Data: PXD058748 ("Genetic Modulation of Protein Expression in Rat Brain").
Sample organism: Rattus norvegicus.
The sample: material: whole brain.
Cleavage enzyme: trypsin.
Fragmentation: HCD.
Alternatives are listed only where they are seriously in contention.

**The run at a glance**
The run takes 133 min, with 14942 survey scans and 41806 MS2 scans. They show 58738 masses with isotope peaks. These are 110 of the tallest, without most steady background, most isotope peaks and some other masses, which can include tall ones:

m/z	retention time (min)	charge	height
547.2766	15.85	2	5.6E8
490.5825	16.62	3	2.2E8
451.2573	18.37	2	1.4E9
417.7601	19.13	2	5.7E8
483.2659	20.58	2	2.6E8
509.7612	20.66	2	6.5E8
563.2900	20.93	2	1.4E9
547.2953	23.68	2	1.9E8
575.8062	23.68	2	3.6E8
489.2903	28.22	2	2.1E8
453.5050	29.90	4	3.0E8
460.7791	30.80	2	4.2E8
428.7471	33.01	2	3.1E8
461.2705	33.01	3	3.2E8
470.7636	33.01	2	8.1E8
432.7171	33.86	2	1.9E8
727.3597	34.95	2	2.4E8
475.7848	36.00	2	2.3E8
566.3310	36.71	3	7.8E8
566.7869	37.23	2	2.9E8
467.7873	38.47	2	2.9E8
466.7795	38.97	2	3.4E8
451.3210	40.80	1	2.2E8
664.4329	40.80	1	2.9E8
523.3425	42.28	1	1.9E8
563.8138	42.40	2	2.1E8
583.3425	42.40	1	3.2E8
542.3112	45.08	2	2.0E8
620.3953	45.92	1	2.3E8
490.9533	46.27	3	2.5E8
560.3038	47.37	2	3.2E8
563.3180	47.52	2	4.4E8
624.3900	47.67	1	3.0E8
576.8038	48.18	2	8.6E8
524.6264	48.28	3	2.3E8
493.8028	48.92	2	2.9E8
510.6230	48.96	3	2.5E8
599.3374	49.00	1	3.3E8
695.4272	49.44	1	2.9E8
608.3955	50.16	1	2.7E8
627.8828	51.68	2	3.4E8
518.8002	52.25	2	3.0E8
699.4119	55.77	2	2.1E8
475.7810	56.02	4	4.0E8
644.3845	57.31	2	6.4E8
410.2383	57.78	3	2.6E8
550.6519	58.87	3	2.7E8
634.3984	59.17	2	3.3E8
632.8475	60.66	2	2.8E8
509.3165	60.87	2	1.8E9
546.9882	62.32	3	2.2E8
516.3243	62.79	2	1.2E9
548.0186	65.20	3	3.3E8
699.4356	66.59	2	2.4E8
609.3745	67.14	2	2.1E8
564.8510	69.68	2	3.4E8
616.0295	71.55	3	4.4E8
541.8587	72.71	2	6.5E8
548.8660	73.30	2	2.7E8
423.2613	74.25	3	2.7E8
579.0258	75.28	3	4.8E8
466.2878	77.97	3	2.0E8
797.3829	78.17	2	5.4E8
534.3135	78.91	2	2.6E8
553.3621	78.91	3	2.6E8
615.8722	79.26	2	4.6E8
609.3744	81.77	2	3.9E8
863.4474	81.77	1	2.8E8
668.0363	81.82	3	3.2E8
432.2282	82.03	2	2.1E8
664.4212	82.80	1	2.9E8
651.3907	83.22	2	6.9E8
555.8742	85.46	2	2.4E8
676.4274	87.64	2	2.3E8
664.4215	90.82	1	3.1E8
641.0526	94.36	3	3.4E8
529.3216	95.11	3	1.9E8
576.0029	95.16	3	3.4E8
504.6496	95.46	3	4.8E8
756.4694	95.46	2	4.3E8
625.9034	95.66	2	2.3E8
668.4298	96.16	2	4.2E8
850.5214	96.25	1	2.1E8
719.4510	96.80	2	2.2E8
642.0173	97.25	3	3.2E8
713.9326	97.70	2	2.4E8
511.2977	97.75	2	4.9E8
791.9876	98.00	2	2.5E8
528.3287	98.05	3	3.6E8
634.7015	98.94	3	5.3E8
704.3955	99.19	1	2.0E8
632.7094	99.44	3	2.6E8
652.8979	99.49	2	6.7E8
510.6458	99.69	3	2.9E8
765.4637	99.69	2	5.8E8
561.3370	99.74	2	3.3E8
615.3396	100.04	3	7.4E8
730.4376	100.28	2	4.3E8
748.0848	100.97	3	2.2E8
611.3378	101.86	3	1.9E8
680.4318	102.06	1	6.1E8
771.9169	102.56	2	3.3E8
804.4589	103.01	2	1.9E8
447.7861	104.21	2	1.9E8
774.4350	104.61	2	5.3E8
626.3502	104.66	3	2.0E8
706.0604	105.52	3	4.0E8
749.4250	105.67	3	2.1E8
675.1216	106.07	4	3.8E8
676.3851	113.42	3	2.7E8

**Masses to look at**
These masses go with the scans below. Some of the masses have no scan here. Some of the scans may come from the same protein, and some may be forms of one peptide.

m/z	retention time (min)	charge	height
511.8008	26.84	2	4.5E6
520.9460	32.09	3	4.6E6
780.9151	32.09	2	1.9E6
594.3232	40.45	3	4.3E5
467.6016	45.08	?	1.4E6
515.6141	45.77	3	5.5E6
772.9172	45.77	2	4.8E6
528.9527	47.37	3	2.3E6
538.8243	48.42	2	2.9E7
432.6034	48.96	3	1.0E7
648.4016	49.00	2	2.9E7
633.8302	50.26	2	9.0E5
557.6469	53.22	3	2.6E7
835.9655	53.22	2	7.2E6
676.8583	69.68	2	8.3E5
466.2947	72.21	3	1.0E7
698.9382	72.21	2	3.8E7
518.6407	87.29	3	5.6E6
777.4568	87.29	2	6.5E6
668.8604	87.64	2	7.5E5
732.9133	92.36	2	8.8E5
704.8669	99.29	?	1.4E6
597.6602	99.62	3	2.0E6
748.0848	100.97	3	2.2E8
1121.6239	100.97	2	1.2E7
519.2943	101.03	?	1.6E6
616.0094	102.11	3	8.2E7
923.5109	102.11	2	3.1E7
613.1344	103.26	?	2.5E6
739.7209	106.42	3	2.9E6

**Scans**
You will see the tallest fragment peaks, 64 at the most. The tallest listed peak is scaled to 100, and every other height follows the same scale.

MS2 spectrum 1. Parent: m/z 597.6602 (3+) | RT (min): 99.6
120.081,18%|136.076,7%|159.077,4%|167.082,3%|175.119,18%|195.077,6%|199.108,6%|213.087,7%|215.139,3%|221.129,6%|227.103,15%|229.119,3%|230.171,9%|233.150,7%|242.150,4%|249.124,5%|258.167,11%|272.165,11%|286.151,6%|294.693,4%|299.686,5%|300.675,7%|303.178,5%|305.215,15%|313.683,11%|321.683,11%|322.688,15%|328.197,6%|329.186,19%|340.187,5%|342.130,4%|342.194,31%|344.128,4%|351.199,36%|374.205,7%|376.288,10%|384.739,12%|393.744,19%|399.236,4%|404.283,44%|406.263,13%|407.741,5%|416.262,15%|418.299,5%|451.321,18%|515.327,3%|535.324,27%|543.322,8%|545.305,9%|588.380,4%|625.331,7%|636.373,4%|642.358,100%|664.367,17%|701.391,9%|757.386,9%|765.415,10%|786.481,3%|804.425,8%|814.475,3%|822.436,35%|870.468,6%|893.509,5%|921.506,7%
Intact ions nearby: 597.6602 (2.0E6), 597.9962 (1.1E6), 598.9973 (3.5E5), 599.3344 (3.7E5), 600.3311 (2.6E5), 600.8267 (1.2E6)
Best candidate: (+304.21)-VMETGVIDPEIQR
Certainty: 99%
Protein: Contactin-associated protein 1 (Cntnap1, P97846)
Fragment annotation: 175.12 (y1+) | 303.18 (y2+) | 416.26 (y3+) | 545.31 (y4+) | 642.36 (y5+) | 321.68 (y5++) | 757.39 (y6+) | 870.47 (y7+) | 404.28 (b1+) | 535.32 (b2+) | 664.37 (b3+) | 765.42 (b4+) | 822.44 (b5+) | 921.51 (b6+) | 286.15 (y2-NH3+) | 399.24 (y3-NH3+) | 625.33 (y5-NH3+) | 804.43 (b5-H2O+) | 376.29 (a1+) | 636.37 (a3+) | 893.51 (a6+) | 159.08 (int TG) | 199.11 (int PE-CO) | 213.09 (int DP) | 227.10 (int PE) | 229.12 (int ID) | 242.15 (int IQ) | 340.19 (int PEI) | 342.13 (int DPE) | 305.22 (cleaved tag)

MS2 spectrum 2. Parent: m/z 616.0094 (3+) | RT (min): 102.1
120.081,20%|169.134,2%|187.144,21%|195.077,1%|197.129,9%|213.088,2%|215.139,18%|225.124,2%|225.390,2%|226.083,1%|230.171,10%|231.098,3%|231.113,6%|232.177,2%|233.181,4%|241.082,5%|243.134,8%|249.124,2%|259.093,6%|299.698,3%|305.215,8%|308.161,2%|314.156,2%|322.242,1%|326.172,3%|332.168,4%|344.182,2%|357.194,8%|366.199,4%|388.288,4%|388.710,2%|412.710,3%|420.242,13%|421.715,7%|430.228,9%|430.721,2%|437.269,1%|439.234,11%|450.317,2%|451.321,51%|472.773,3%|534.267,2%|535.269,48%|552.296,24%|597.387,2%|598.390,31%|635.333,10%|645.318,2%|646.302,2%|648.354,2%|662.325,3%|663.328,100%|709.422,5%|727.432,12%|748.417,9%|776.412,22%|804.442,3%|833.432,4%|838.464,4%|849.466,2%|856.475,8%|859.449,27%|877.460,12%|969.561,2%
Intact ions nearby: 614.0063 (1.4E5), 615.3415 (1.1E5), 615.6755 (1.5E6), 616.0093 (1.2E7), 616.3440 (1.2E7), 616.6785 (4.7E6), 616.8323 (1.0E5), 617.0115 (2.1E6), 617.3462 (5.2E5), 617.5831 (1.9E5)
Best candidate: (+304.21)-DDQITLEEFK(+304.21)
Certainty: 99%
Protein: Hippocalcin-like protein 4 (Hpcal4, P35332)
Fragment annotation: 451.32 (y1+) | 598.39 (y2+) | 299.70 (y2++) | 727.43 (y3+) | 856.48 (y4+) | 969.56 (y5+) | 420.24 (b1+) | 535.27 (b2+) | 663.33 (b3+) | 776.41 (b4+) | 877.46 (b5+) | 709.42 (y3-H2O+) | 838.46 (y4-H2O+) | 645.32 (b3-H2O+) | 646.30 (b3-NH3+) | 859.45 (b5-H2O+) | 635.33 (a3+) | 748.42 (a4+) | 849.47 (a5+) | 187.14 (int IT-CO) | 197.13 (int IT-H2O) | 215.14 (int IT) | 225.12 (int LE-H2O) | 231.10 (int EE-CO) | 241.08 (int EE-H2O) | 243.13 (int LE) | 259.09 (int EE) | 326.17 (int TLE-H2O) | 344.18 (int TLE) | 120.08 (F immonium) | 305.22 (cleaved tag)

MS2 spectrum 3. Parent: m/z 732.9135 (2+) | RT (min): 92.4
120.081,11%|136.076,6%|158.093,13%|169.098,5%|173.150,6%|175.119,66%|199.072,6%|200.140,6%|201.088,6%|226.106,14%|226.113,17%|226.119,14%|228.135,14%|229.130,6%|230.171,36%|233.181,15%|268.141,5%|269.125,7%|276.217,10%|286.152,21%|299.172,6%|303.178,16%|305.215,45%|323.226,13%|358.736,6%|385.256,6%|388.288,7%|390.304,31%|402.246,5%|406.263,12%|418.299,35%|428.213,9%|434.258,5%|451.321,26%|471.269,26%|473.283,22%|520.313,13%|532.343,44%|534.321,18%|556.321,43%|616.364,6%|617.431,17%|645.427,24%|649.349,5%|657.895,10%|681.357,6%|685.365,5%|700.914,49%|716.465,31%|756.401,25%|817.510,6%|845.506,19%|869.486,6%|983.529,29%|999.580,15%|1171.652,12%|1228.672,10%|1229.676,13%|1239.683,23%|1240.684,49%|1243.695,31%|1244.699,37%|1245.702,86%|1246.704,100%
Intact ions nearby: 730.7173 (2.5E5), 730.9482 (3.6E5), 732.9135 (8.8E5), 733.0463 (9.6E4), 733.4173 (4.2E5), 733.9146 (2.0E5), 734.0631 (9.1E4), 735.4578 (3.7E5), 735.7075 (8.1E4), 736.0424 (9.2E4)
Best candidate: (+304.21)-INIAEM(+15.99)AVQR
Certainty: 99%
Protein: Contactin-associated protein 1 (Cntnap1, P97846)
Fragment annotation: 175.12 (y1+) | 303.18 (y2+) | 402.25 (y3+) | 473.28 (y4+) | 418.30 (b1+) | 532.34 (b2+) | 645.43 (b3+) | 716.47 (b4+) | 845.51 (b5+) | 158.09 (y1-NH3+) | 286.15 (y2-NH3+) | 556.32 (y5-CH4SO+) | 685.37 (y6-CH4SO+) | 756.40 (y7-CH4SO+) | 869.49 (y8-CH4SO+) | 983.53 (y9-CH4SO+) | 999.58 (b7-CH4SO+) | 390.30 (a1+) | 617.43 (a3+) | 817.51 (a5+) | 700.91 (parent-CH4SO++) | 299.17 (int NIA) | 428.21 (int NIAE) | 305.22 (cleaved tag)

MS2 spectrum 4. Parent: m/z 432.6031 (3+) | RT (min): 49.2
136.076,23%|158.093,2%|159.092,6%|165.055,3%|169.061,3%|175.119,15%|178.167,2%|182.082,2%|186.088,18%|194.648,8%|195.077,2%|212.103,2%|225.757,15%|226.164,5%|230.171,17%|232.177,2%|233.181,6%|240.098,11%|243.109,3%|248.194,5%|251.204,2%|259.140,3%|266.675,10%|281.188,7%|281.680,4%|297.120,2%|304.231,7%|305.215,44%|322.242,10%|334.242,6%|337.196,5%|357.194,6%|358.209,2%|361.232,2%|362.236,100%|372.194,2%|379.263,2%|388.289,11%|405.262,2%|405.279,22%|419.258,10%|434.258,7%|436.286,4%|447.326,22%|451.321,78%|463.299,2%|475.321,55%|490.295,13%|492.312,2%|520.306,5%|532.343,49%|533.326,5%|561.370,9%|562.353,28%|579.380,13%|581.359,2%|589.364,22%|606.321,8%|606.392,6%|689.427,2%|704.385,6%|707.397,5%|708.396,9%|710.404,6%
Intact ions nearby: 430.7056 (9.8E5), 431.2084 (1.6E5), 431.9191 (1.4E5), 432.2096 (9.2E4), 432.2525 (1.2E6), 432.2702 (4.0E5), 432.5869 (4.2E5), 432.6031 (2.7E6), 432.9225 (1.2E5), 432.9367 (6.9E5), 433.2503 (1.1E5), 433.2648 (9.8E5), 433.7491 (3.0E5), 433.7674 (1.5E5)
Best candidate: (+304.21)-GLGGQQK(+304.21)
Certainty: 98%
Protein: Sodium-driven chloride bicarbonate exchanger (Slc4a10, Q80ZA5)
Fragment annotation: 451.32 (y1+) | 226.16 (y1++) | 579.38 (y2+) | 362.24 (b1+) | 475.32 (b2+) | 532.34 (b3+) | 589.36 (b4+) | 561.37 (y2-H2O+) | 562.35 (y2-NH3+) | 281.68 (y2-NH3++) | 689.43 (y3-H2O+) | 334.24 (a1+) | 447.33 (a2+) | 158.09 (int GQ-CO) | 186.09 (int GQ) | 243.11 (int GGQ) | 305.22 (cleaved tag)

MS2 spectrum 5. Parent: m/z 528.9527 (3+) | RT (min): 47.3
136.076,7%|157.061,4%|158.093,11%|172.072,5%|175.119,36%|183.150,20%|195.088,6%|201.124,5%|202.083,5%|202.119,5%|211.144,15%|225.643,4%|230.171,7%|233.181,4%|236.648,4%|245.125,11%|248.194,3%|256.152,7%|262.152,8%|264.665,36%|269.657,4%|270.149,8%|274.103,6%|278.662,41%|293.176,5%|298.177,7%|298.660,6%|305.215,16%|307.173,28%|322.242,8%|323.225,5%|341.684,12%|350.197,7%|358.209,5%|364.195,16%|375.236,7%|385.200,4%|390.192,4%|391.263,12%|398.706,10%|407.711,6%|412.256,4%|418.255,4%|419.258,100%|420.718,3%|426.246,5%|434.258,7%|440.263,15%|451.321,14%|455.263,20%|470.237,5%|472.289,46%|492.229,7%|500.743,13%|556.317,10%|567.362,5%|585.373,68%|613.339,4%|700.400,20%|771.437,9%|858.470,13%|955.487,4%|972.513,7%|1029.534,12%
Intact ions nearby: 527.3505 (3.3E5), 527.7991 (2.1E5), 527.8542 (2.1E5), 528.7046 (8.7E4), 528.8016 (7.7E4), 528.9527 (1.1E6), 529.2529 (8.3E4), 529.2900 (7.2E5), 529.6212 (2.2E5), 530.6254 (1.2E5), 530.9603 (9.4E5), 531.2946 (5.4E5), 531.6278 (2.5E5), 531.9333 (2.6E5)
Best candidate: (+304.21)-NHGNSADLPLSR
Certainty: 99%
Protein: ubiquitinyl hydrolase 1 (Otud4, A0ABK0LA32)
Fragment annotation: 175.12 (y1+) | 262.15 (y2+) | 375.24 (y3+) | 472.29 (y4+) | 236.65 (y4++) | 585.37 (y5+) | 700.40 (y6+) | 771.44 (y7+) | 858.47 (y8+) | 972.51 (y9+) | 1029.53 (y10+) | 419.26 (b1+) | 556.32 (b2+) | 278.66 (b2++) | 613.34 (b3+) | 307.17 (b3++) | 364.20 (b4++) | 407.71 (b5++) | 500.74 (b7++) | 158.09 (y1-NH3+) | 245.13 (y2-NH3+) | 358.21 (y3-NH3+) | 455.26 (y4-NH3+) | 567.36 (y5-H2O+) | 955.49 (y9-NH3+) | 269.66 (b2-H2O++) | 270.15 (b2-NH3++) | 298.66 (b3-NH3++) | 398.71 (b5-H2O++) | 492.23 (b7-NH3++) | 391.26 (a1+) | 172.07 (int GN) | 183.15 (int LP-CO) | 195.09 (int HG) | 201.12 (int LS) | 202.08 (int NS) | 211.14 (int LP) | 274.10 (int SAD) | 298.18 (int PLS) | 305.22 (cleaved tag)

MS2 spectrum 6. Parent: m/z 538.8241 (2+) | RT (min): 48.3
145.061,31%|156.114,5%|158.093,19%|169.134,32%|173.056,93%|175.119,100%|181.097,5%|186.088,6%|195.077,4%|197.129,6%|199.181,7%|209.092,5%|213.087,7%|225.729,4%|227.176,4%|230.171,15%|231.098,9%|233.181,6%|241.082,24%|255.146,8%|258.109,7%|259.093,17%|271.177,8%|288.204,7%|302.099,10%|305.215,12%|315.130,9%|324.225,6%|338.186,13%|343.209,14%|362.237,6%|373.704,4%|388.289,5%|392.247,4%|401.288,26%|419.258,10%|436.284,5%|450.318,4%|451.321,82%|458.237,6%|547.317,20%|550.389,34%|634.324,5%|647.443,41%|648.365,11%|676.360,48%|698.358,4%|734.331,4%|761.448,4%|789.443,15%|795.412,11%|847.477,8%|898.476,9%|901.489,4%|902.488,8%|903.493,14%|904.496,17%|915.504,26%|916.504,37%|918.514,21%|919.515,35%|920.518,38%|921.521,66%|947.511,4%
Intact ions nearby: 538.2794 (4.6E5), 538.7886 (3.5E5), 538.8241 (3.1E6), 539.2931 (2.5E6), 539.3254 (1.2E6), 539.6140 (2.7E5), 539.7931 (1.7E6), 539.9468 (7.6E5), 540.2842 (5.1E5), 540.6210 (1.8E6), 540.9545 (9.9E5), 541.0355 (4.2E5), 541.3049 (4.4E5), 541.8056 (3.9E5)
Best candidate: (+304.21)-GGQELIR
Certainty: 98%
Protein: Intercellular adhesion molecule 5 (Icam5, D4A435)
Fragment annotation: 175.12 (y1+) | 288.20 (y2+) | 401.29 (y3+) | 362.24 (b1+) | 419.26 (b2+) | 547.32 (b3+) | 676.36 (b4+) | 789.44 (b5+) | 158.09 (y1-NH3+) | 271.18 (y2-NH3+) | 648.37 (a4+) | 761.45 (a5+) | 315.13 (int GQE) | 305.22 (cleaved tag)

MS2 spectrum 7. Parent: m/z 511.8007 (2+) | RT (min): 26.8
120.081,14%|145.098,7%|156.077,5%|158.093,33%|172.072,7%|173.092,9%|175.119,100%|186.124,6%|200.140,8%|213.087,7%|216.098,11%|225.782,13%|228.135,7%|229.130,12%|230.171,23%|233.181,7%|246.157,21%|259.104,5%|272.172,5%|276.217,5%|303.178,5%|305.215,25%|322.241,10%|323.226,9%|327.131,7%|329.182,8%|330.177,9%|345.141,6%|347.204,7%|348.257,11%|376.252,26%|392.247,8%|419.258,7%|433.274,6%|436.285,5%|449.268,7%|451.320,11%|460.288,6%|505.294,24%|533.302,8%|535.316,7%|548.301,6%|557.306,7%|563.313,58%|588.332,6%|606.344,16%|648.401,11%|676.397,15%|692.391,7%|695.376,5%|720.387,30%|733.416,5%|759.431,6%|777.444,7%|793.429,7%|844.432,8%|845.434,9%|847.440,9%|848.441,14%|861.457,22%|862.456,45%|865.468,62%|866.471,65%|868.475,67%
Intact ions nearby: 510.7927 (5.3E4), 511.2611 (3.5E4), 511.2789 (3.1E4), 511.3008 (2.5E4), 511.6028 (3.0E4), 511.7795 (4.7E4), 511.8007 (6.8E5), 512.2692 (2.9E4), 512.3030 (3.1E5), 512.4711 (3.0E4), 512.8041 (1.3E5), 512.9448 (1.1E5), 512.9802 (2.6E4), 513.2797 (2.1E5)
Best candidate: (+304.21)-SGNITAR
Certainty: 99%
Protein: FERRY endosomal RAB5 effector complex subunit 3 (Ferry3, D4A770)
Fragment annotation: 175.12 (y1+) | 246.16 (y2+) | 347.20 (y3+) | 460.29 (y4+) | 392.25 (b1+) | 449.27 (b2+) | 563.31 (b3+) | 676.40 (b4+) | 777.44 (b5+) | 158.09 (y1-NH3+) | 229.13 (y2-NH3+) | 330.18 (y3-NH3+) | 557.31 (y5-NH3+) | 759.43 (b5-H2O+) | 535.32 (a3+) | 648.40 (a4+) | 329.18 (int NIT) | 305.22 (cleaved tag)

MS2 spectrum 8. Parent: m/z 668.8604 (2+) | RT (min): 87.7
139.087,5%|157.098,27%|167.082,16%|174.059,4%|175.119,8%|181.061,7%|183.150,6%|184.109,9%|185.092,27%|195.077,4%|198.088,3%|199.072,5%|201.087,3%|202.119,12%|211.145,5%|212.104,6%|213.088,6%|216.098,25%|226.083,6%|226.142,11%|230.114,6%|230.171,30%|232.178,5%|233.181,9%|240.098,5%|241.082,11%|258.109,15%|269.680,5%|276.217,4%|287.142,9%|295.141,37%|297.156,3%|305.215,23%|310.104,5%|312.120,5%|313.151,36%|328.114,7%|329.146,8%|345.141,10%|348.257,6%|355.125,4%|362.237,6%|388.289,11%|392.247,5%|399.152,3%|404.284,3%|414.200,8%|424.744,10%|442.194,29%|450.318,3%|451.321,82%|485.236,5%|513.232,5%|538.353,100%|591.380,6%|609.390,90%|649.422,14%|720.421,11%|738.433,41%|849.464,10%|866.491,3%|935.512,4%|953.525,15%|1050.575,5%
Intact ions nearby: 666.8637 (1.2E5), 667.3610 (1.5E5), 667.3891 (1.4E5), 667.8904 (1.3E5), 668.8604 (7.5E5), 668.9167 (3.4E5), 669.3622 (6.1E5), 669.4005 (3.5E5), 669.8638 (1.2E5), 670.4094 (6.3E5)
Best candidate: (+42.01)-MLPSQEASK(+304.21)
Certainty: 99%
Protein: LHFPL tetraspan subfamily member 4 protein (Lhfpl4, Q7TSY2)
Fragment annotation: 451.32 (y1+) | 538.35 (y2+) | 609.39 (y3+) | 738.43 (y4+) | 866.49 (y5+) | 953.53 (y6+) | 1050.58 (y7+) | 174.06 (b1+) | 287.14 (b2+) | 591.38 (y3-H2O+) | 720.42 (y4-H2O+) | 849.46 (y5-NH3+) | 424.74 (y5-H2O++) | 935.51 (y6-H2O+) | 157.10 (int PS-CO) | 167.08 (int PS-H2O) | 183.15 (int LP-CO) | 185.09 (int PS) | 198.09 (int SQ-H2O) | 201.09 (int EA) | 211.15 (int LP) | 216.10 (int SQ) | 230.11 (int QE-CO) | 240.10 (int QE-H2O) | 258.11 (int QE) | 295.14 (int PSQ-H2O) | 313.15 (int PSQ) | 329.15 (int QEA) | 345.14 (int SQE) | 442.19 (int PSQE) | 513.23 (int PSQEA) | 305.22 (cleaved tag)

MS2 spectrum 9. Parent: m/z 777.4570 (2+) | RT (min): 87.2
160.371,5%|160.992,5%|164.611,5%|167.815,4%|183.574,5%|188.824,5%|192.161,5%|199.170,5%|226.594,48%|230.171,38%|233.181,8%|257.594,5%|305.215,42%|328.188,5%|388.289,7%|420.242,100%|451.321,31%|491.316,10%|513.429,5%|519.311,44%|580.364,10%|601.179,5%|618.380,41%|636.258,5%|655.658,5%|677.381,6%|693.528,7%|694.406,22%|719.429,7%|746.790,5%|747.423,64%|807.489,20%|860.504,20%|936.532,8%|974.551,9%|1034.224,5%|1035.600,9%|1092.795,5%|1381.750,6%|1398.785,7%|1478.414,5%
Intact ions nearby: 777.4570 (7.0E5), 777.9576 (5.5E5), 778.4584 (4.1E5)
Best candidate: (+304.21)-DVVEINEK(+304.21)
Certainty: 99%
Protein: Ubiquitin carboxyl-terminal hydrolase CYLD (Cyld, Q66H62)
Fragment annotation: 451.32 (y1+) | 580.36 (y2+) | 694.41 (y3+) | 807.49 (y4+) | 936.53 (y5+) | 1035.60 (y6+) | 420.24 (b1+) | 519.31 (b2+) | 618.38 (b3+) | 747.42 (b4+) | 860.50 (b5+) | 974.55 (b6+) | 677.38 (y3-NH3+) | 491.32 (a2+) | 719.43 (a4+) | 328.19 (int VVE) | 305.22 (cleaved tag)

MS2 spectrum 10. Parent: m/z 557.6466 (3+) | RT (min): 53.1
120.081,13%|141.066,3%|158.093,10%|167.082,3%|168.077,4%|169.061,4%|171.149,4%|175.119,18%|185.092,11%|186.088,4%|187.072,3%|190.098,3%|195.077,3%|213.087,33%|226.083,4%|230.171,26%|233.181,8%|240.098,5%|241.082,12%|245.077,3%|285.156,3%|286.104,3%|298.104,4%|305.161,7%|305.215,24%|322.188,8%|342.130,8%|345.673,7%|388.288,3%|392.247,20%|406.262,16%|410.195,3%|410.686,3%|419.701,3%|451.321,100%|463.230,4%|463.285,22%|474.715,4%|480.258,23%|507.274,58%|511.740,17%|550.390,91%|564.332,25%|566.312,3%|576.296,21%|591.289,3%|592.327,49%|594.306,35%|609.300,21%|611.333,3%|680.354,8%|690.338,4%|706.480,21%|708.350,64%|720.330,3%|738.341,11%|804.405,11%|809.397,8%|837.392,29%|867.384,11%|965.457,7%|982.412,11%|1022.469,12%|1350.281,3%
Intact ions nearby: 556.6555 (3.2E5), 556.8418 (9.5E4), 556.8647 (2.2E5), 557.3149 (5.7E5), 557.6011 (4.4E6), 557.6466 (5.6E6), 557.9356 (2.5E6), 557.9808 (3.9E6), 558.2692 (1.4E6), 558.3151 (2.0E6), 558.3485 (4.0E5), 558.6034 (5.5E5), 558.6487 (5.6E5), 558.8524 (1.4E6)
Best candidate: (+304.21)-SDSNEQGVVK(+304.21)
Certainty: 99%
Protein: Thioredoxin-related transmembrane protein 4 (Tmx4, G3V912)
Fragment annotation: 451.32 (y1+) | 550.39 (y2+) | 706.48 (y4+) | 392.25 (b1+) | 507.27 (b2+) | 594.31 (b3+) | 708.35 (b4+) | 837.39 (b5+) | 965.46 (b6+) | 1022.47 (b7+) | 576.30 (b3-H2O+) | 690.34 (b4-H2O+) | 566.31 (a3+) | 680.35 (a4+) | 809.40 (a5+) | 158.09 (int QG-CO) | 186.09 (int QG) | 285.16 (int QGV) | 305.22 (cleaved tag)

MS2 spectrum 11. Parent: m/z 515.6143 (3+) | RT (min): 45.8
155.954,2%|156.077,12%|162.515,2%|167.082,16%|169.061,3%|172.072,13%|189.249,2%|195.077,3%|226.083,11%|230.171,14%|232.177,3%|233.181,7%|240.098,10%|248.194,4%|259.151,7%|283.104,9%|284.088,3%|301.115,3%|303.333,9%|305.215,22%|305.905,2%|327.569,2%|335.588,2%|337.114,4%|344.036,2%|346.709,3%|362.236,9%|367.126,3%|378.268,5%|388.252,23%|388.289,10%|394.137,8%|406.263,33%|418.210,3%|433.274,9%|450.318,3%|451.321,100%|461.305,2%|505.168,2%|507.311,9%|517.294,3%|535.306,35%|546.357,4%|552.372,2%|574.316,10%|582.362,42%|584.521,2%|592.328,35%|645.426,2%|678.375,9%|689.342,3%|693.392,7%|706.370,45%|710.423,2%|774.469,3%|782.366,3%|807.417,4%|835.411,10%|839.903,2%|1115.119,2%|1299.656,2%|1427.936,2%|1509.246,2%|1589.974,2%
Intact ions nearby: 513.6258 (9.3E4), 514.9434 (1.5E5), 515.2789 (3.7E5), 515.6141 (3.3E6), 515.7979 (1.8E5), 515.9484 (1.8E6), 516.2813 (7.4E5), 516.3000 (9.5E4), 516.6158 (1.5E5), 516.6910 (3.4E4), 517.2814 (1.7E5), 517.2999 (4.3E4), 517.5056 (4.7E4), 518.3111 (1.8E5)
Best candidate: (+304.21)-TEGNEQMK(+304.21)
Certainty: 99%
Protein: Small glutamine-rich tetratricopeptide repeat-containing protein alpha (Sgta, O70593)
Fragment annotation: 451.32 (y1+) | 582.36 (y2+) | 710.42 (y3+) | 406.26 (b1+) | 535.31 (b2+) | 592.33 (b3+) | 706.37 (b4+) | 835.41 (b5+) | 693.39 (y3-NH3+) | 517.29 (b2-H2O+) | 574.32 (b3-H2O+) | 689.34 (b4-NH3+) | 378.27 (a1+) | 507.31 (a2+) | 678.38 (a4+) | 807.42 (a5+) | 172.07 (int GN) | 283.10 (int EGN-H2O) | 301.12 (int EGN) | 305.22 (cleaved tag)

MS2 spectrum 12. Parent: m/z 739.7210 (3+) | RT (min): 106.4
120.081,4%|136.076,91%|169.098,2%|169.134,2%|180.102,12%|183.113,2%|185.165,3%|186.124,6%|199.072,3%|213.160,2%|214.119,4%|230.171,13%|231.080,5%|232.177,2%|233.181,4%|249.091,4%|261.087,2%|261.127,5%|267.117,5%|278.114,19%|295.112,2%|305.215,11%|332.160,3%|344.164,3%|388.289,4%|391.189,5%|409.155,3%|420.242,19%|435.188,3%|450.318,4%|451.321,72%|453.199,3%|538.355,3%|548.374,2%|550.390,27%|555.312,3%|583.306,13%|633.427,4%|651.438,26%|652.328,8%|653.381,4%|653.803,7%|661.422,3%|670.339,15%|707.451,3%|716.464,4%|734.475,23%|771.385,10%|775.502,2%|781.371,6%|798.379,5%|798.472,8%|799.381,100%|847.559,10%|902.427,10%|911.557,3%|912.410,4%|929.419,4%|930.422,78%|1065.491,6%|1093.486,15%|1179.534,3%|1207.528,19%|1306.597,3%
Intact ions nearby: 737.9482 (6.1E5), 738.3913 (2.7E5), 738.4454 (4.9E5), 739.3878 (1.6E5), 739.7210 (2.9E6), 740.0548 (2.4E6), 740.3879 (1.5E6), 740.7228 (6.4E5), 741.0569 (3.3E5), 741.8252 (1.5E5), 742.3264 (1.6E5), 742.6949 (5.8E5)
Best candidate: (+304.21)-DYSEMYNVIM(+15.99)TVK(+304.21)
Certainty: 99%
Protein: Sodium-dependent neutral amino acid transporter SLC6A17 (Slc6a17, P31662)
Fragment annotation: 451.32 (y1+) | 550.39 (y2+) | 651.44 (y3+) | 798.47 (y4+) | 911.56 (y5+) | 420.24 (b1+) | 583.31 (b2+) | 670.34 (b3+) | 799.38 (b4+) | 930.42 (b5+) | 1093.49 (b6+) | 1207.53 (b7+) | 1306.60 (b8+) | 633.43 (y3-H2O+) | 734.48 (y4-CH4SO+) | 847.56 (y5-CH4SO+) | 652.33 (b3-H2O+) | 781.37 (b4-H2O+) | 912.41 (b5-H2O+) | 555.31 (a2+) | 771.39 (a4+) | 902.43 (a5+) | 1065.49 (a6+) | 1179.53 (a7+) | 185.17 (int VI-CO) | 186.12 (int NV-CO) | 213.16 (int VI) | 214.12 (int NV) | 231.08 (int M(+15.99)T-H2O) | 249.09 (int M(+15.99)T) | 261.13 (int IM(+15.99)) | 267.12 (int MY-CO) | 278.11 (int YN) | 295.11 (int MY) | 409.16 (int MYN) | 136.08 (Y immonium) | 305.22 (cleaved tag)

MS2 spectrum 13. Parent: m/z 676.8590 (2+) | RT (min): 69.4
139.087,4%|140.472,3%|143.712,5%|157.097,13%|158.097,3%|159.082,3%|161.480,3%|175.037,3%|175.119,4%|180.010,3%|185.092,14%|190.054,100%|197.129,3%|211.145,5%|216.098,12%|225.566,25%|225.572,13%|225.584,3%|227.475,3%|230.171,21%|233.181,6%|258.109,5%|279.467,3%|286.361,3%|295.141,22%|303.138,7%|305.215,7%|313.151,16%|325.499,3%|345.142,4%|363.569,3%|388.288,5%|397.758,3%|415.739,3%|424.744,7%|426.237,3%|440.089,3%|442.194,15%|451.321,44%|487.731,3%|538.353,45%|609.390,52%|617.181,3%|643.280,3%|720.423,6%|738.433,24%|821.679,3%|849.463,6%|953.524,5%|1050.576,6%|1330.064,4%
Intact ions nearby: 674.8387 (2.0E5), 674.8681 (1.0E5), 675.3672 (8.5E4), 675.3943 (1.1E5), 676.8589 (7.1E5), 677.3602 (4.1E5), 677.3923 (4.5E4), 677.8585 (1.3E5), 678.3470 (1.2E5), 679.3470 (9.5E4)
Relative to scan 8, the neutral mass is about 16.00 Da heavier. Recurring here: that scan's y1+, y2+, y3+, y4+, y6+ and y7+. Shifted by that mass: that scan's b1+ to 190.05, b2+ to 303.14.
Best candidate: (+42.01)-M(+15.99)LPSQEASK(+304.21)
Certainty: 99%
Protein: LHFPL tetraspan subfamily member 4 protein (Lhfpl4, Q7TSY2)
Fragment annotation: 451.32 (y1+) | 538.35 (y2+) | 609.39 (y3+) | 738.43 (y4+) | 953.52 (y6+) | 1050.58 (y7+) | 190.05 (b1+) | 303.14 (b2+) | 720.42 (y4-H2O+) | 849.46 (y5-NH3+) | 424.74 (y5-H2O++) | 157.10 (int PS-CO) | 185.09 (int PS) | 211.15 (int LP) | 216.10 (int SQ) | 258.11 (int QE) | 295.14 (int PSQ-H2O) | 313.15 (int PSQ) | 345.14 (int SQE) | 426.24 (int LPSQ) | 442.19 (int PSQE) | 305.22 (cleaved tag)

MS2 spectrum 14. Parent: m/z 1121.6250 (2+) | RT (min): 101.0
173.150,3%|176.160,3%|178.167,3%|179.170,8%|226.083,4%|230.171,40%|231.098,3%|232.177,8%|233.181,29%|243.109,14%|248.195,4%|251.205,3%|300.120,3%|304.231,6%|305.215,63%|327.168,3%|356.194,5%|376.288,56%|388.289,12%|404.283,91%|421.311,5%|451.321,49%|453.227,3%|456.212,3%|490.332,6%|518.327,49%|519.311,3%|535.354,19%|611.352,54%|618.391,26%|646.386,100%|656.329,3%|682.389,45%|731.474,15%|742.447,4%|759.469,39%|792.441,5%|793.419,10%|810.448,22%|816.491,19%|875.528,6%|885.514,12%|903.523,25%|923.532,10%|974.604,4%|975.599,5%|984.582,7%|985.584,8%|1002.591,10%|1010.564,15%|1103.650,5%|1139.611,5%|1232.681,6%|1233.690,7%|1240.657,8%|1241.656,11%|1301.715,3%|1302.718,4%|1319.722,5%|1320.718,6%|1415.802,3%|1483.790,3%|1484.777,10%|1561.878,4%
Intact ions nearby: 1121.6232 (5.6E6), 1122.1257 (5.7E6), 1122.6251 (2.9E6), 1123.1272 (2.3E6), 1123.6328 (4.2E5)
Best candidate: (+304.21)-VNQIGSVTESLQAC(+57.02)K(+304.21)
Certainty: 65%
Runners-up: (+304.21)-VNQIGSVTESIQAC(+57.02)K(+304.21) (35%)
The sequence fits with Ile and with Leu.
Protein: Alpha-enolase (Eno1, P04764) (or a close relative)
Fragment annotation, taking the likeliest candidate: 451.32 (y1+) | 611.35 (y2+) | 682.39 (y3+) | 810.45 (y4+) | 923.53 (y5+) | 1010.56 (y6+) | 1139.61 (y7+) | 1240.66 (y8+) | 1483.79 (y11+) | 404.28 (b1+) | 518.33 (b2+) | 646.39 (b3+) | 759.47 (b4+) | 816.49 (b5+) | 903.52 (b6+) | 1002.59 (b7+) | 1103.65 (b8+) | 1232.68 (b9+) | 1319.72 (b10+) | 792.44 (y4-H2O+) | 793.42 (y4-NH3+) | 742.45 (b4-NH3+) | 885.51 (b6-H2O+) | 984.58 (b7-H2O+) | 1301.72 (b10-H2O+) | 376.29 (a1+) | 490.33 (a2+) | 618.39 (a3+) | 731.47 (a4+) | 875.53 (a6+) | 974.60 (a7+) | 231.10 (int TE) | 243.11 (int NQ) | 356.19 (int NQI) | 305.22 (cleaved tag) | 975.60 (a7+ 13C) | 985.58 (b7-H2O+ 13C) | 1233.69 (b9+ 13C) | 1241.66 (y8+ 13C) | 1302.72 (b10-H2O+ 13C) | 1320.72 (b10+ 13C)

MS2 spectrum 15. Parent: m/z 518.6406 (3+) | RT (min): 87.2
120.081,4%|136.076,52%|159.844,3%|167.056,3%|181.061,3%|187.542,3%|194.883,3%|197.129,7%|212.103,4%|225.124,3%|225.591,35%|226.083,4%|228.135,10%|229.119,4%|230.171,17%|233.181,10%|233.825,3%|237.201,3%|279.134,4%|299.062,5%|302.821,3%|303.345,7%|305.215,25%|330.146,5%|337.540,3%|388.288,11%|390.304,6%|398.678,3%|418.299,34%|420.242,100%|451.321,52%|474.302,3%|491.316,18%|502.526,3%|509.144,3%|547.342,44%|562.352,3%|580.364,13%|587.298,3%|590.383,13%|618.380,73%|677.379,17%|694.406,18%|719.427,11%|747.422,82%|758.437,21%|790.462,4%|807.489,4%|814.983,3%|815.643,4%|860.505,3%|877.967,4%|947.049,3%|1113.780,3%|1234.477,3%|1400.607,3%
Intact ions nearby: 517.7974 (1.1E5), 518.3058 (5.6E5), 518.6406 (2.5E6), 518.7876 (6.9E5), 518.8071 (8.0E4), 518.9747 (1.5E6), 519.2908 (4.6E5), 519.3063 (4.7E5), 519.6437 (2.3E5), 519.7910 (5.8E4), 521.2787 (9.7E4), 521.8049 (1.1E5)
Same neutral mass as scan 9, at another charge and at about the same time. Recurring here: scan 9's b1+, b3+, b4+, b5+, y1+, y2+, y3+ and y4+.
Best candidate: (+304.21)-DVVEINEK(+304.21)
Certainty: 99%
Protein: Ubiquitin carboxyl-terminal hydrolase CYLD (Cyld, Q66H62)
Fragment annotation: 451.32 (y1+) | 580.36 (y2+) | 694.41 (y3+) | 807.49 (y4+) | 420.24 (b1+) | 618.38 (b3+) | 747.42 (b4+) | 860.51 (b5+) | 562.35 (y2-H2O+) | 677.38 (y3-NH3+) | 790.46 (y4-NH3+) | 491.32 (a2+) | 590.38 (a3+) | 719.43 (a4+) | 228.14 (int IN) | 229.12 (int VE) | 305.22 (cleaved tag)

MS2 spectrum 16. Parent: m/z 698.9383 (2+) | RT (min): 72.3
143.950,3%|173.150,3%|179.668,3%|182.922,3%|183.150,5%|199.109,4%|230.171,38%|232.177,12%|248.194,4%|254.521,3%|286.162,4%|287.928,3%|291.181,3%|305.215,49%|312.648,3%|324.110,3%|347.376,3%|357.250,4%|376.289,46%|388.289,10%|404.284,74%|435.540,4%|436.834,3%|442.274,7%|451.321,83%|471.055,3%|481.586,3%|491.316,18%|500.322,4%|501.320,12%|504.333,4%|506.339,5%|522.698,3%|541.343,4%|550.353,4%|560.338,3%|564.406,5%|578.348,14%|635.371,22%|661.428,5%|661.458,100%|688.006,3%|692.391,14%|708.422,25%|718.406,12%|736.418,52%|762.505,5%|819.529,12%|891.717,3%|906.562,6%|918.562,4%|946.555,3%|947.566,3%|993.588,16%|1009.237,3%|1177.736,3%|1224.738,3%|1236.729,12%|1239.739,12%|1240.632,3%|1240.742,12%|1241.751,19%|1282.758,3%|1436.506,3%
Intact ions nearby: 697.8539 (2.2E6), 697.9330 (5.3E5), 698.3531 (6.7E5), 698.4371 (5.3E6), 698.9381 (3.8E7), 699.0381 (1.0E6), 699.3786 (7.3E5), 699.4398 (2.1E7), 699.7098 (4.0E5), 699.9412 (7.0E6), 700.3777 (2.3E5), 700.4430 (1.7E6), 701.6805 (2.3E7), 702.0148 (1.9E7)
Best candidate: (+304.21)-VSSGTPIK(+304.21)
Certainty: 99%
Protein: Gamma-adducin (Add3, Q62847)
Fragment annotation: 451.32 (y1+) | 564.41 (y2+) | 661.46 (y3+) | 762.51 (y4+) | 819.53 (y5+) | 906.56 (y6+) | 993.59 (y7+) | 404.28 (b1+) | 491.32 (b2+) | 578.35 (b3+) | 635.37 (b4+) | 736.42 (b5+) | 946.56 (b7+) | 560.34 (b3-H2O+) | 718.41 (b5-H2O+) | 376.29 (a1+) | 550.35 (a3+) | 708.42 (a5+) | 918.56 (a7+) | 199.11 (int TP) | 305.22 (cleaved tag) | 947.57 (b7+ 13C)

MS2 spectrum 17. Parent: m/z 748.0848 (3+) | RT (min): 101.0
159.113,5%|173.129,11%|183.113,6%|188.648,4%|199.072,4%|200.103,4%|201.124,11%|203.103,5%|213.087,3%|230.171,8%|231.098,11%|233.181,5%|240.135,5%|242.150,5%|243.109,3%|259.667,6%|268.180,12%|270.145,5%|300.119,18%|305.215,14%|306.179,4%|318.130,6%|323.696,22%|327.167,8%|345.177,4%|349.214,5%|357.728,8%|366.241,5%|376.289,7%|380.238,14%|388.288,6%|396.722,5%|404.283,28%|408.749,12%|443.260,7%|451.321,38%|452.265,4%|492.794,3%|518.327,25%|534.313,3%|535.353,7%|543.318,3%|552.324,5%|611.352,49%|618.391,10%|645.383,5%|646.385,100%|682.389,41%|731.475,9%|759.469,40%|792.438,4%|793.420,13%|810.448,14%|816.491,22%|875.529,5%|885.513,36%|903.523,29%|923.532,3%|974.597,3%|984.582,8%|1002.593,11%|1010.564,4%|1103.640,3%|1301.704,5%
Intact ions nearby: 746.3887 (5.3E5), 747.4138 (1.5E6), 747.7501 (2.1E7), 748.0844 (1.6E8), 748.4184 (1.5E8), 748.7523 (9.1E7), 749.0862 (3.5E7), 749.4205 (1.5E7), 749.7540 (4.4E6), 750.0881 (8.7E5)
Best candidate: (+304.21)-VNQIGSVTESLQAC(+57.02)K(+304.21)
Certainty: 65%
Runners-up: (+304.21)-VNQIGSVTESIQAC(+57.02)K(+304.21) (35%)
The sequence fits with Ile and with Leu.
Protein: Alpha-enolase (Eno1, P04764) (or a close relative)
Fragment annotation, taking the likeliest candidate: 451.32 (y1+) | 611.35 (y2+) | 306.18 (y2++) | 682.39 (y3+) | 810.45 (y4+) | 923.53 (y5+) | 1010.56 (y6+) | 404.28 (b1+) | 518.33 (b2+) | 646.39 (b3+) | 759.47 (b4+) | 816.49 (b5+) | 903.52 (b6+) | 1002.59 (b7+) | 1103.64 (b8+) | 792.44 (y4-H2O+) | 793.42 (y4-NH3+) | 885.51 (b6-H2O+) | 984.58 (b7-H2O+) | 1301.70 (b10-H2O+) | 376.29 (a1+) | 618.39 (a3+) | 731.48 (a4+) | 875.53 (a6+) | 974.60 (a7+) | 173.13 (int VT-CO) | 183.11 (int VT-H2O) | 200.10 (int QA) | 201.12 (int VT) | 203.10 (int TE-CO) | 213.09 (int TE-H2O) | 231.10 (int TE) | 242.15 (int QI) | 243.11 (int NQ) | 300.12 (int TES-H2O) | 318.13 (int TES) | 345.18 (int GSVT) | 305.22 (cleaved tag)

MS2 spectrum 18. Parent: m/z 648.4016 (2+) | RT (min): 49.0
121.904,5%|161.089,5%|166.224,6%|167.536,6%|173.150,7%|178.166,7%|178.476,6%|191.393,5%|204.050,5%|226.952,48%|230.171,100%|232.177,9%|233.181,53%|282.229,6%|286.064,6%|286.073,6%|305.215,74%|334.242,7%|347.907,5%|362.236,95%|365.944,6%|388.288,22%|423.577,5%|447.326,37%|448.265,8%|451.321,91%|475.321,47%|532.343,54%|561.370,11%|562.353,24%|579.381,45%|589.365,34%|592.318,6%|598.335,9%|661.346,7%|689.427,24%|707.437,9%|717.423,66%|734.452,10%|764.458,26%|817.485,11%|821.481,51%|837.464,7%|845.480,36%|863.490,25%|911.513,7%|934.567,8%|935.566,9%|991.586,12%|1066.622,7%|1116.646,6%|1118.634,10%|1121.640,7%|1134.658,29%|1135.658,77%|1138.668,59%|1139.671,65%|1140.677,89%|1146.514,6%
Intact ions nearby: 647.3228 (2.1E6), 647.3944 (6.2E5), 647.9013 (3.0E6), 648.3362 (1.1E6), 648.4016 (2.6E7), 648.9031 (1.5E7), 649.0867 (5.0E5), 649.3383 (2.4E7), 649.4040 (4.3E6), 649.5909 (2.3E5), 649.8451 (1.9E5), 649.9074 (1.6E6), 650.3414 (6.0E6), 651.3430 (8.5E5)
The same neutral mass as scan 4, in a different charge state and at about the same time. Recurring here: scan 4's b1+, b2+, b3+, b4+, y1+ and y2+.
Best candidate: (+304.21)-GLGGQQK(+304.21)
Certainty: 99%
Protein: Sodium-driven chloride bicarbonate exchanger (Slc4a10, Q80ZA5)
Fragment annotation: 451.32 (y1+) | 579.38 (y2+) | 707.44 (y3+) | 764.46 (y4+) | 821.48 (y5+) | 934.57 (y6+) | 362.24 (b1+) | 475.32 (b2+) | 532.34 (b3+) | 589.37 (b4+) | 717.42 (b5+) | 845.48 (b6+) | 561.37 (y2-H2O+) | 562.35 (y2-NH3+) | 689.43 (y3-H2O+) | 334.24 (a1+) | 447.33 (a2+) | 817.49 (a6+) | 305.22 (cleaved tag) | 935.57 (y6+ 13C)

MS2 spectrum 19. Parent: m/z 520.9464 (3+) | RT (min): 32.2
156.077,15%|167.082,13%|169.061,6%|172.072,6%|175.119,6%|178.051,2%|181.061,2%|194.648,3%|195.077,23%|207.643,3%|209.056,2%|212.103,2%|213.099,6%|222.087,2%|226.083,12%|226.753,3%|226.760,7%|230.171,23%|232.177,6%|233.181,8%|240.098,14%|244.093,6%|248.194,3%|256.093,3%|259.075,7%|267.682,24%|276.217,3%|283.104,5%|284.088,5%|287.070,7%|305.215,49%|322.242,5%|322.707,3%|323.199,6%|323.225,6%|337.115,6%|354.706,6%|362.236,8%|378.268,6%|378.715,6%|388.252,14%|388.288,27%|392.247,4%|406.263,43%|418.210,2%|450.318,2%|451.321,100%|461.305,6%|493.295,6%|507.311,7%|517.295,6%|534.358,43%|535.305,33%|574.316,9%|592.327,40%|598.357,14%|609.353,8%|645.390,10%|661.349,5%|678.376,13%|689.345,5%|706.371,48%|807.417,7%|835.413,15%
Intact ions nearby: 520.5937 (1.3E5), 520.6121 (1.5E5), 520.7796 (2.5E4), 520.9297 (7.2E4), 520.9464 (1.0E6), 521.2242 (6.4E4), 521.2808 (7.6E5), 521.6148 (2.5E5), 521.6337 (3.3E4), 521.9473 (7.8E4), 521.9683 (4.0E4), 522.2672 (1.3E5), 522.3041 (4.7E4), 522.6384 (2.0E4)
Against scan 11, the neutral mass is about 16.00 Da heavier. Shared peaks include that scan's b1+, b2+, b3+, b4+, b5+ and y1+. Shifted by that mass: that scan's y2+ to 598.36.
Best candidate: (+304.21)-TEGNEQM(+15.99)K(+304.21)
Certainty: 99%
Protein: Small glutamine-rich tetratricopeptide repeat-containing protein alpha (Sgta, O70593)
Fragment annotation: 451.32 (y1+) | 598.36 (y2+) | 406.26 (b1+) | 535.31 (b2+) | 592.33 (b3+) | 706.37 (b4+) | 835.41 (b5+) | 534.36 (y2-CH4SO+) | 517.30 (b2-H2O+) | 574.32 (b3-H2O+) | 689.35 (b4-NH3+) | 378.27 (a1+) | 507.31 (a2+) | 678.38 (a4+) | 807.42 (a5+) | 172.07 (int GN) | 226.08 (int NE-H2O) | 244.09 (int NE) | 305.22 (cleaved tag)

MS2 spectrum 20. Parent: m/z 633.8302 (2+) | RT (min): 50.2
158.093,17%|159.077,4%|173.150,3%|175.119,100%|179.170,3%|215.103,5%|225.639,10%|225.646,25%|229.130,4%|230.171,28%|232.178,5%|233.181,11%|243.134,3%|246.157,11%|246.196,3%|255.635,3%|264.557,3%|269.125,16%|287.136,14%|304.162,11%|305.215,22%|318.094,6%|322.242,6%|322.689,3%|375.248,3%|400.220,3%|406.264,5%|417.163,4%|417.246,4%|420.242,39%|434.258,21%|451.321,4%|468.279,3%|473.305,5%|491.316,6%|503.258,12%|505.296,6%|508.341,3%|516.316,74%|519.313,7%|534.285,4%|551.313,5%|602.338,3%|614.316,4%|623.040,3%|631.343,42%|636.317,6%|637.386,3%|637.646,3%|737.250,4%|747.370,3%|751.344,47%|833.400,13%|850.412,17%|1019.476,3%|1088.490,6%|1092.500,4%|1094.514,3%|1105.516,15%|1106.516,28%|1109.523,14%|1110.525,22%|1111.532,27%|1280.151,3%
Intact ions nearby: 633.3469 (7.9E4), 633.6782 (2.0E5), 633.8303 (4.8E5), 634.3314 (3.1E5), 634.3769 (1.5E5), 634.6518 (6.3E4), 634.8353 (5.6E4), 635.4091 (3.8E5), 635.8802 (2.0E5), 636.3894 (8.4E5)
Best candidate: (+304.21)-ESDDVLER
Certainty: 99%
Protein: Transcription initiation factor TFIID subunit 5 (Taf5, A6JHP4)
Fragment annotation: 175.12 (y1+) | 304.16 (y2+) | 417.25 (y3+) | 516.32 (y4+) | 631.34 (y5+) | 833.40 (y7+) | 434.26 (b1+) | 636.32 (b3+) | 751.34 (b4+) | 850.41 (b5+) | 158.09 (y1-NH3+) | 287.14 (y2-NH3+) | 400.22 (y3-NH3+) | 614.32 (y5-NH3+) | 406.26 (a1+) | 215.10 (int DV) | 243.13 (int LE) | 318.09 (int SDD) | 417.16 (int SDDV) | 305.22 (cleaved tag)

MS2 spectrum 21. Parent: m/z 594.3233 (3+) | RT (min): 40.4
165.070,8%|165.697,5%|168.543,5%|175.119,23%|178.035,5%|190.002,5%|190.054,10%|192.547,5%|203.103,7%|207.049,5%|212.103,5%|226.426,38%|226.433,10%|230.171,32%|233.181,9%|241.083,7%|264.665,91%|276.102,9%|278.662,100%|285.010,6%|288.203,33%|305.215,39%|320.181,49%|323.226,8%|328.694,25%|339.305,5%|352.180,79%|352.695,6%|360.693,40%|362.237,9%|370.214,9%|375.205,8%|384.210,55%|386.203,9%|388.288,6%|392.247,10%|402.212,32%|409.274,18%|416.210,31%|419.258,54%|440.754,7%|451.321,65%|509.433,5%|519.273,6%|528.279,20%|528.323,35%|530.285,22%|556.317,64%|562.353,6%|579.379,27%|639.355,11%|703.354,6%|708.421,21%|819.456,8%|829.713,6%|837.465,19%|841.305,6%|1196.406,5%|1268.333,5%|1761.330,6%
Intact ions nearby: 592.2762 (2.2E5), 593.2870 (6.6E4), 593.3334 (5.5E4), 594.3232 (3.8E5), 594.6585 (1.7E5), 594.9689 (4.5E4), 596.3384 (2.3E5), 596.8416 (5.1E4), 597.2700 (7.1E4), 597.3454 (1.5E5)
Best candidate: (+304.21)-GGHM(+15.99)QLEEQK(+304.21)
Certainty: 99%
Protein: Ras and Rab interactor 1 (Rin1, P97680)
Fragment annotation: 451.32 (y1+) | 579.38 (y2+) | 708.42 (y3+) | 837.47 (y4+) | 362.24 (b1+) | 419.26 (b2+) | 556.32 (b3+) | 278.66 (b3++) | 703.35 (b4+) | 352.18 (b4++) | 416.21 (b5++) | 562.35 (y2-NH3+) | 819.46 (y4-H2O+) | 639.36 (b4-CH4SO+) | 528.32 (a3+) | 276.10 (int M(+15.99)Q) | 305.22 (cleaved tag)

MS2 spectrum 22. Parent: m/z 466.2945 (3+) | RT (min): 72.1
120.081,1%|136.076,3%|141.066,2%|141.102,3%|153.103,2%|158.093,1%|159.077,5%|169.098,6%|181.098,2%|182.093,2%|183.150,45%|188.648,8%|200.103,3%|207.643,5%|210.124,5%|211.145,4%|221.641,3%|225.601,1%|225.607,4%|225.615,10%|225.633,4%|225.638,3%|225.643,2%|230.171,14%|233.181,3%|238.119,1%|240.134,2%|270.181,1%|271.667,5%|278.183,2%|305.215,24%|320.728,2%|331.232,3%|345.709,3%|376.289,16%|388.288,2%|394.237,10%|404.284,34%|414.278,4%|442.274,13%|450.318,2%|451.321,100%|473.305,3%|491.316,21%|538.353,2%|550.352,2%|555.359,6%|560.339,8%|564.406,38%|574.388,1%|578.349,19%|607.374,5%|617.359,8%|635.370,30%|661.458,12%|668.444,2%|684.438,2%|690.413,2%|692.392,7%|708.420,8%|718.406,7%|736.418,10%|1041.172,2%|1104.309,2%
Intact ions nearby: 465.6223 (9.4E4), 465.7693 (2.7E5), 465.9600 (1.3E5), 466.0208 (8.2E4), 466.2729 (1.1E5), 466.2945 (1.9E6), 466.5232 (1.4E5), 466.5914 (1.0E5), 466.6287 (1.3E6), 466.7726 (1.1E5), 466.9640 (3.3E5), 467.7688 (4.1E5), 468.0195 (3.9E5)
Same neutral mass as scan 16, in a different charge state and at about the same time. Recurring here: scan 16's b1+, b2+, b3+, b4+, b5+, y1+, y2+ and y3+.
Best candidate: (+304.21)-VSSGTPIK(+304.21)
Certainty: 99%
Protein: Gamma-adducin (Add3, Q62847)
Fragment annotation: 451.32 (y1+) | 564.41 (y2+) | 661.46 (y3+) | 331.23 (y3++) | 404.28 (b1+) | 491.32 (b2+) | 578.35 (b3+) | 635.37 (b4+) | 736.42 (b5+) | 473.31 (b2-H2O+) | 560.34 (b3-H2O+) | 617.36 (b4-H2O+) | 718.41 (b5-H2O+) | 376.29 (a1+) | 550.35 (a3+) | 607.37 (a4+) | 708.42 (a5+) | 141.07 (int GT-H2O) | 159.08 (int GT) | 183.15 (int PI-CO) | 211.15 (int PI) | 305.22 (cleaved tag)

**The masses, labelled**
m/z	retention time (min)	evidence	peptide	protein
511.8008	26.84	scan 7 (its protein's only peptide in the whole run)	(+304.21)-SGNITAR	Ferry3 (rests on one peptide)
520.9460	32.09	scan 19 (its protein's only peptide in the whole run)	(+304.21)-TEGNEQM(+15.99)K(+304.21)	Sgta (rests on one peptide)
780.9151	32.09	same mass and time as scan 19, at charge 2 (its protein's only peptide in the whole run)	(+304.21)-TEGNEQM(+15.99)K(+304.21)	Sgta (rests on one peptide)
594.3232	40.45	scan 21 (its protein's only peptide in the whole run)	(+304.21)-GGHM(+15.99)QLEEQK(+304.21)	Rin1 (rests on one peptide)
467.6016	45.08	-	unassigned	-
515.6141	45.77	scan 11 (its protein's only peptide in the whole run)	(+304.21)-TEGNEQMK(+304.21)	Sgta (rests on one peptide)
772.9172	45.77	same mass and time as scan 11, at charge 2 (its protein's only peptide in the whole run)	(+304.21)-TEGNEQMK(+304.21)	Sgta (rests on one peptide)
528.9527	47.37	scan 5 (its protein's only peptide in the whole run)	(+304.21)-NHGNSADLPLSR	Otud4 (rests on one peptide)
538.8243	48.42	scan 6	(+304.21)-GGQELIR	Icam5
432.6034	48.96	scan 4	(+304.21)-GLGGQQK(+304.21)	Slc4a10
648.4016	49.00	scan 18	(+304.21)-GLGGQQK(+304.21)	Slc4a10
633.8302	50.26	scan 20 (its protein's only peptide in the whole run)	(+304.21)-ESDDVLER	Taf5 (rests on one peptide)
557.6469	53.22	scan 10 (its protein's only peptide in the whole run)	(+304.21)-SDSNEQGVVK(+304.21)	Tmx4 (rests on one peptide)
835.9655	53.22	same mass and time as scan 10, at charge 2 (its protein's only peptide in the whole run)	(+304.21)-SDSNEQGVVK(+304.21)	Tmx4 (rests on one peptide)
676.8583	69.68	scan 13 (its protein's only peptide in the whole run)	(+42.01)-M(+15.99)LPSQEASK(+304.21)	Lhfpl4 (rests on one peptide)
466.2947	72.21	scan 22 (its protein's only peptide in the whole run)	(+304.21)-VSSGTPIK(+304.21)	Add3 (rests on one peptide)
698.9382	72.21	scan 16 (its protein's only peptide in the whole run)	(+304.21)-VSSGTPIK(+304.21)	Add3 (rests on one peptide)
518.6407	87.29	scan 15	(+304.21)-DVVEINEK(+304.21)	Cyld
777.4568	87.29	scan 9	(+304.21)-DVVEINEK(+304.21)	Cyld
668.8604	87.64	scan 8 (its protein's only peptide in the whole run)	(+42.01)-MLPSQEASK(+304.21)	Lhfpl4 (rests on one peptide)
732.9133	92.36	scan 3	(+304.21)-INIAEM(+15.99)AVQR	Cntnap1
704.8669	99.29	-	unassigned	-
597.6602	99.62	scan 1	(+304.21)-VMETGVIDPEIQR	Cntnap1
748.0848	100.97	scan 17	(+304.21)-VNQIGSVTESLQAC(+57.02)K(+304.21) (I or L uncertain)	Eno1 (or a close relative)
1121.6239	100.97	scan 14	(+304.21)-VNQIGSVTESLQAC(+57.02)K(+304.21) (I or L uncertain)	Eno1 (or a close relative)
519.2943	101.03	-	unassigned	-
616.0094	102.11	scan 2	(+304.21)-DDQITLEEFK(+304.21)	Hpcal4
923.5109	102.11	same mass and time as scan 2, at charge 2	(+304.21)-DDQITLEEFK(+304.21)	Hpcal4
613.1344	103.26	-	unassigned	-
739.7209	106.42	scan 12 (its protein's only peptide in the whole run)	(+304.21)-DYSEMYNVIM(+15.99)TVK(+304.21)	Slc6a17 (rests on one peptide)

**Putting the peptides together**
- Scans 1 and 3: 2 peptides of Contactin-associated protein 1 (Cntnap1, P97846). These scans cover residues 333-342 and 1189-1201 of its 1381 residues.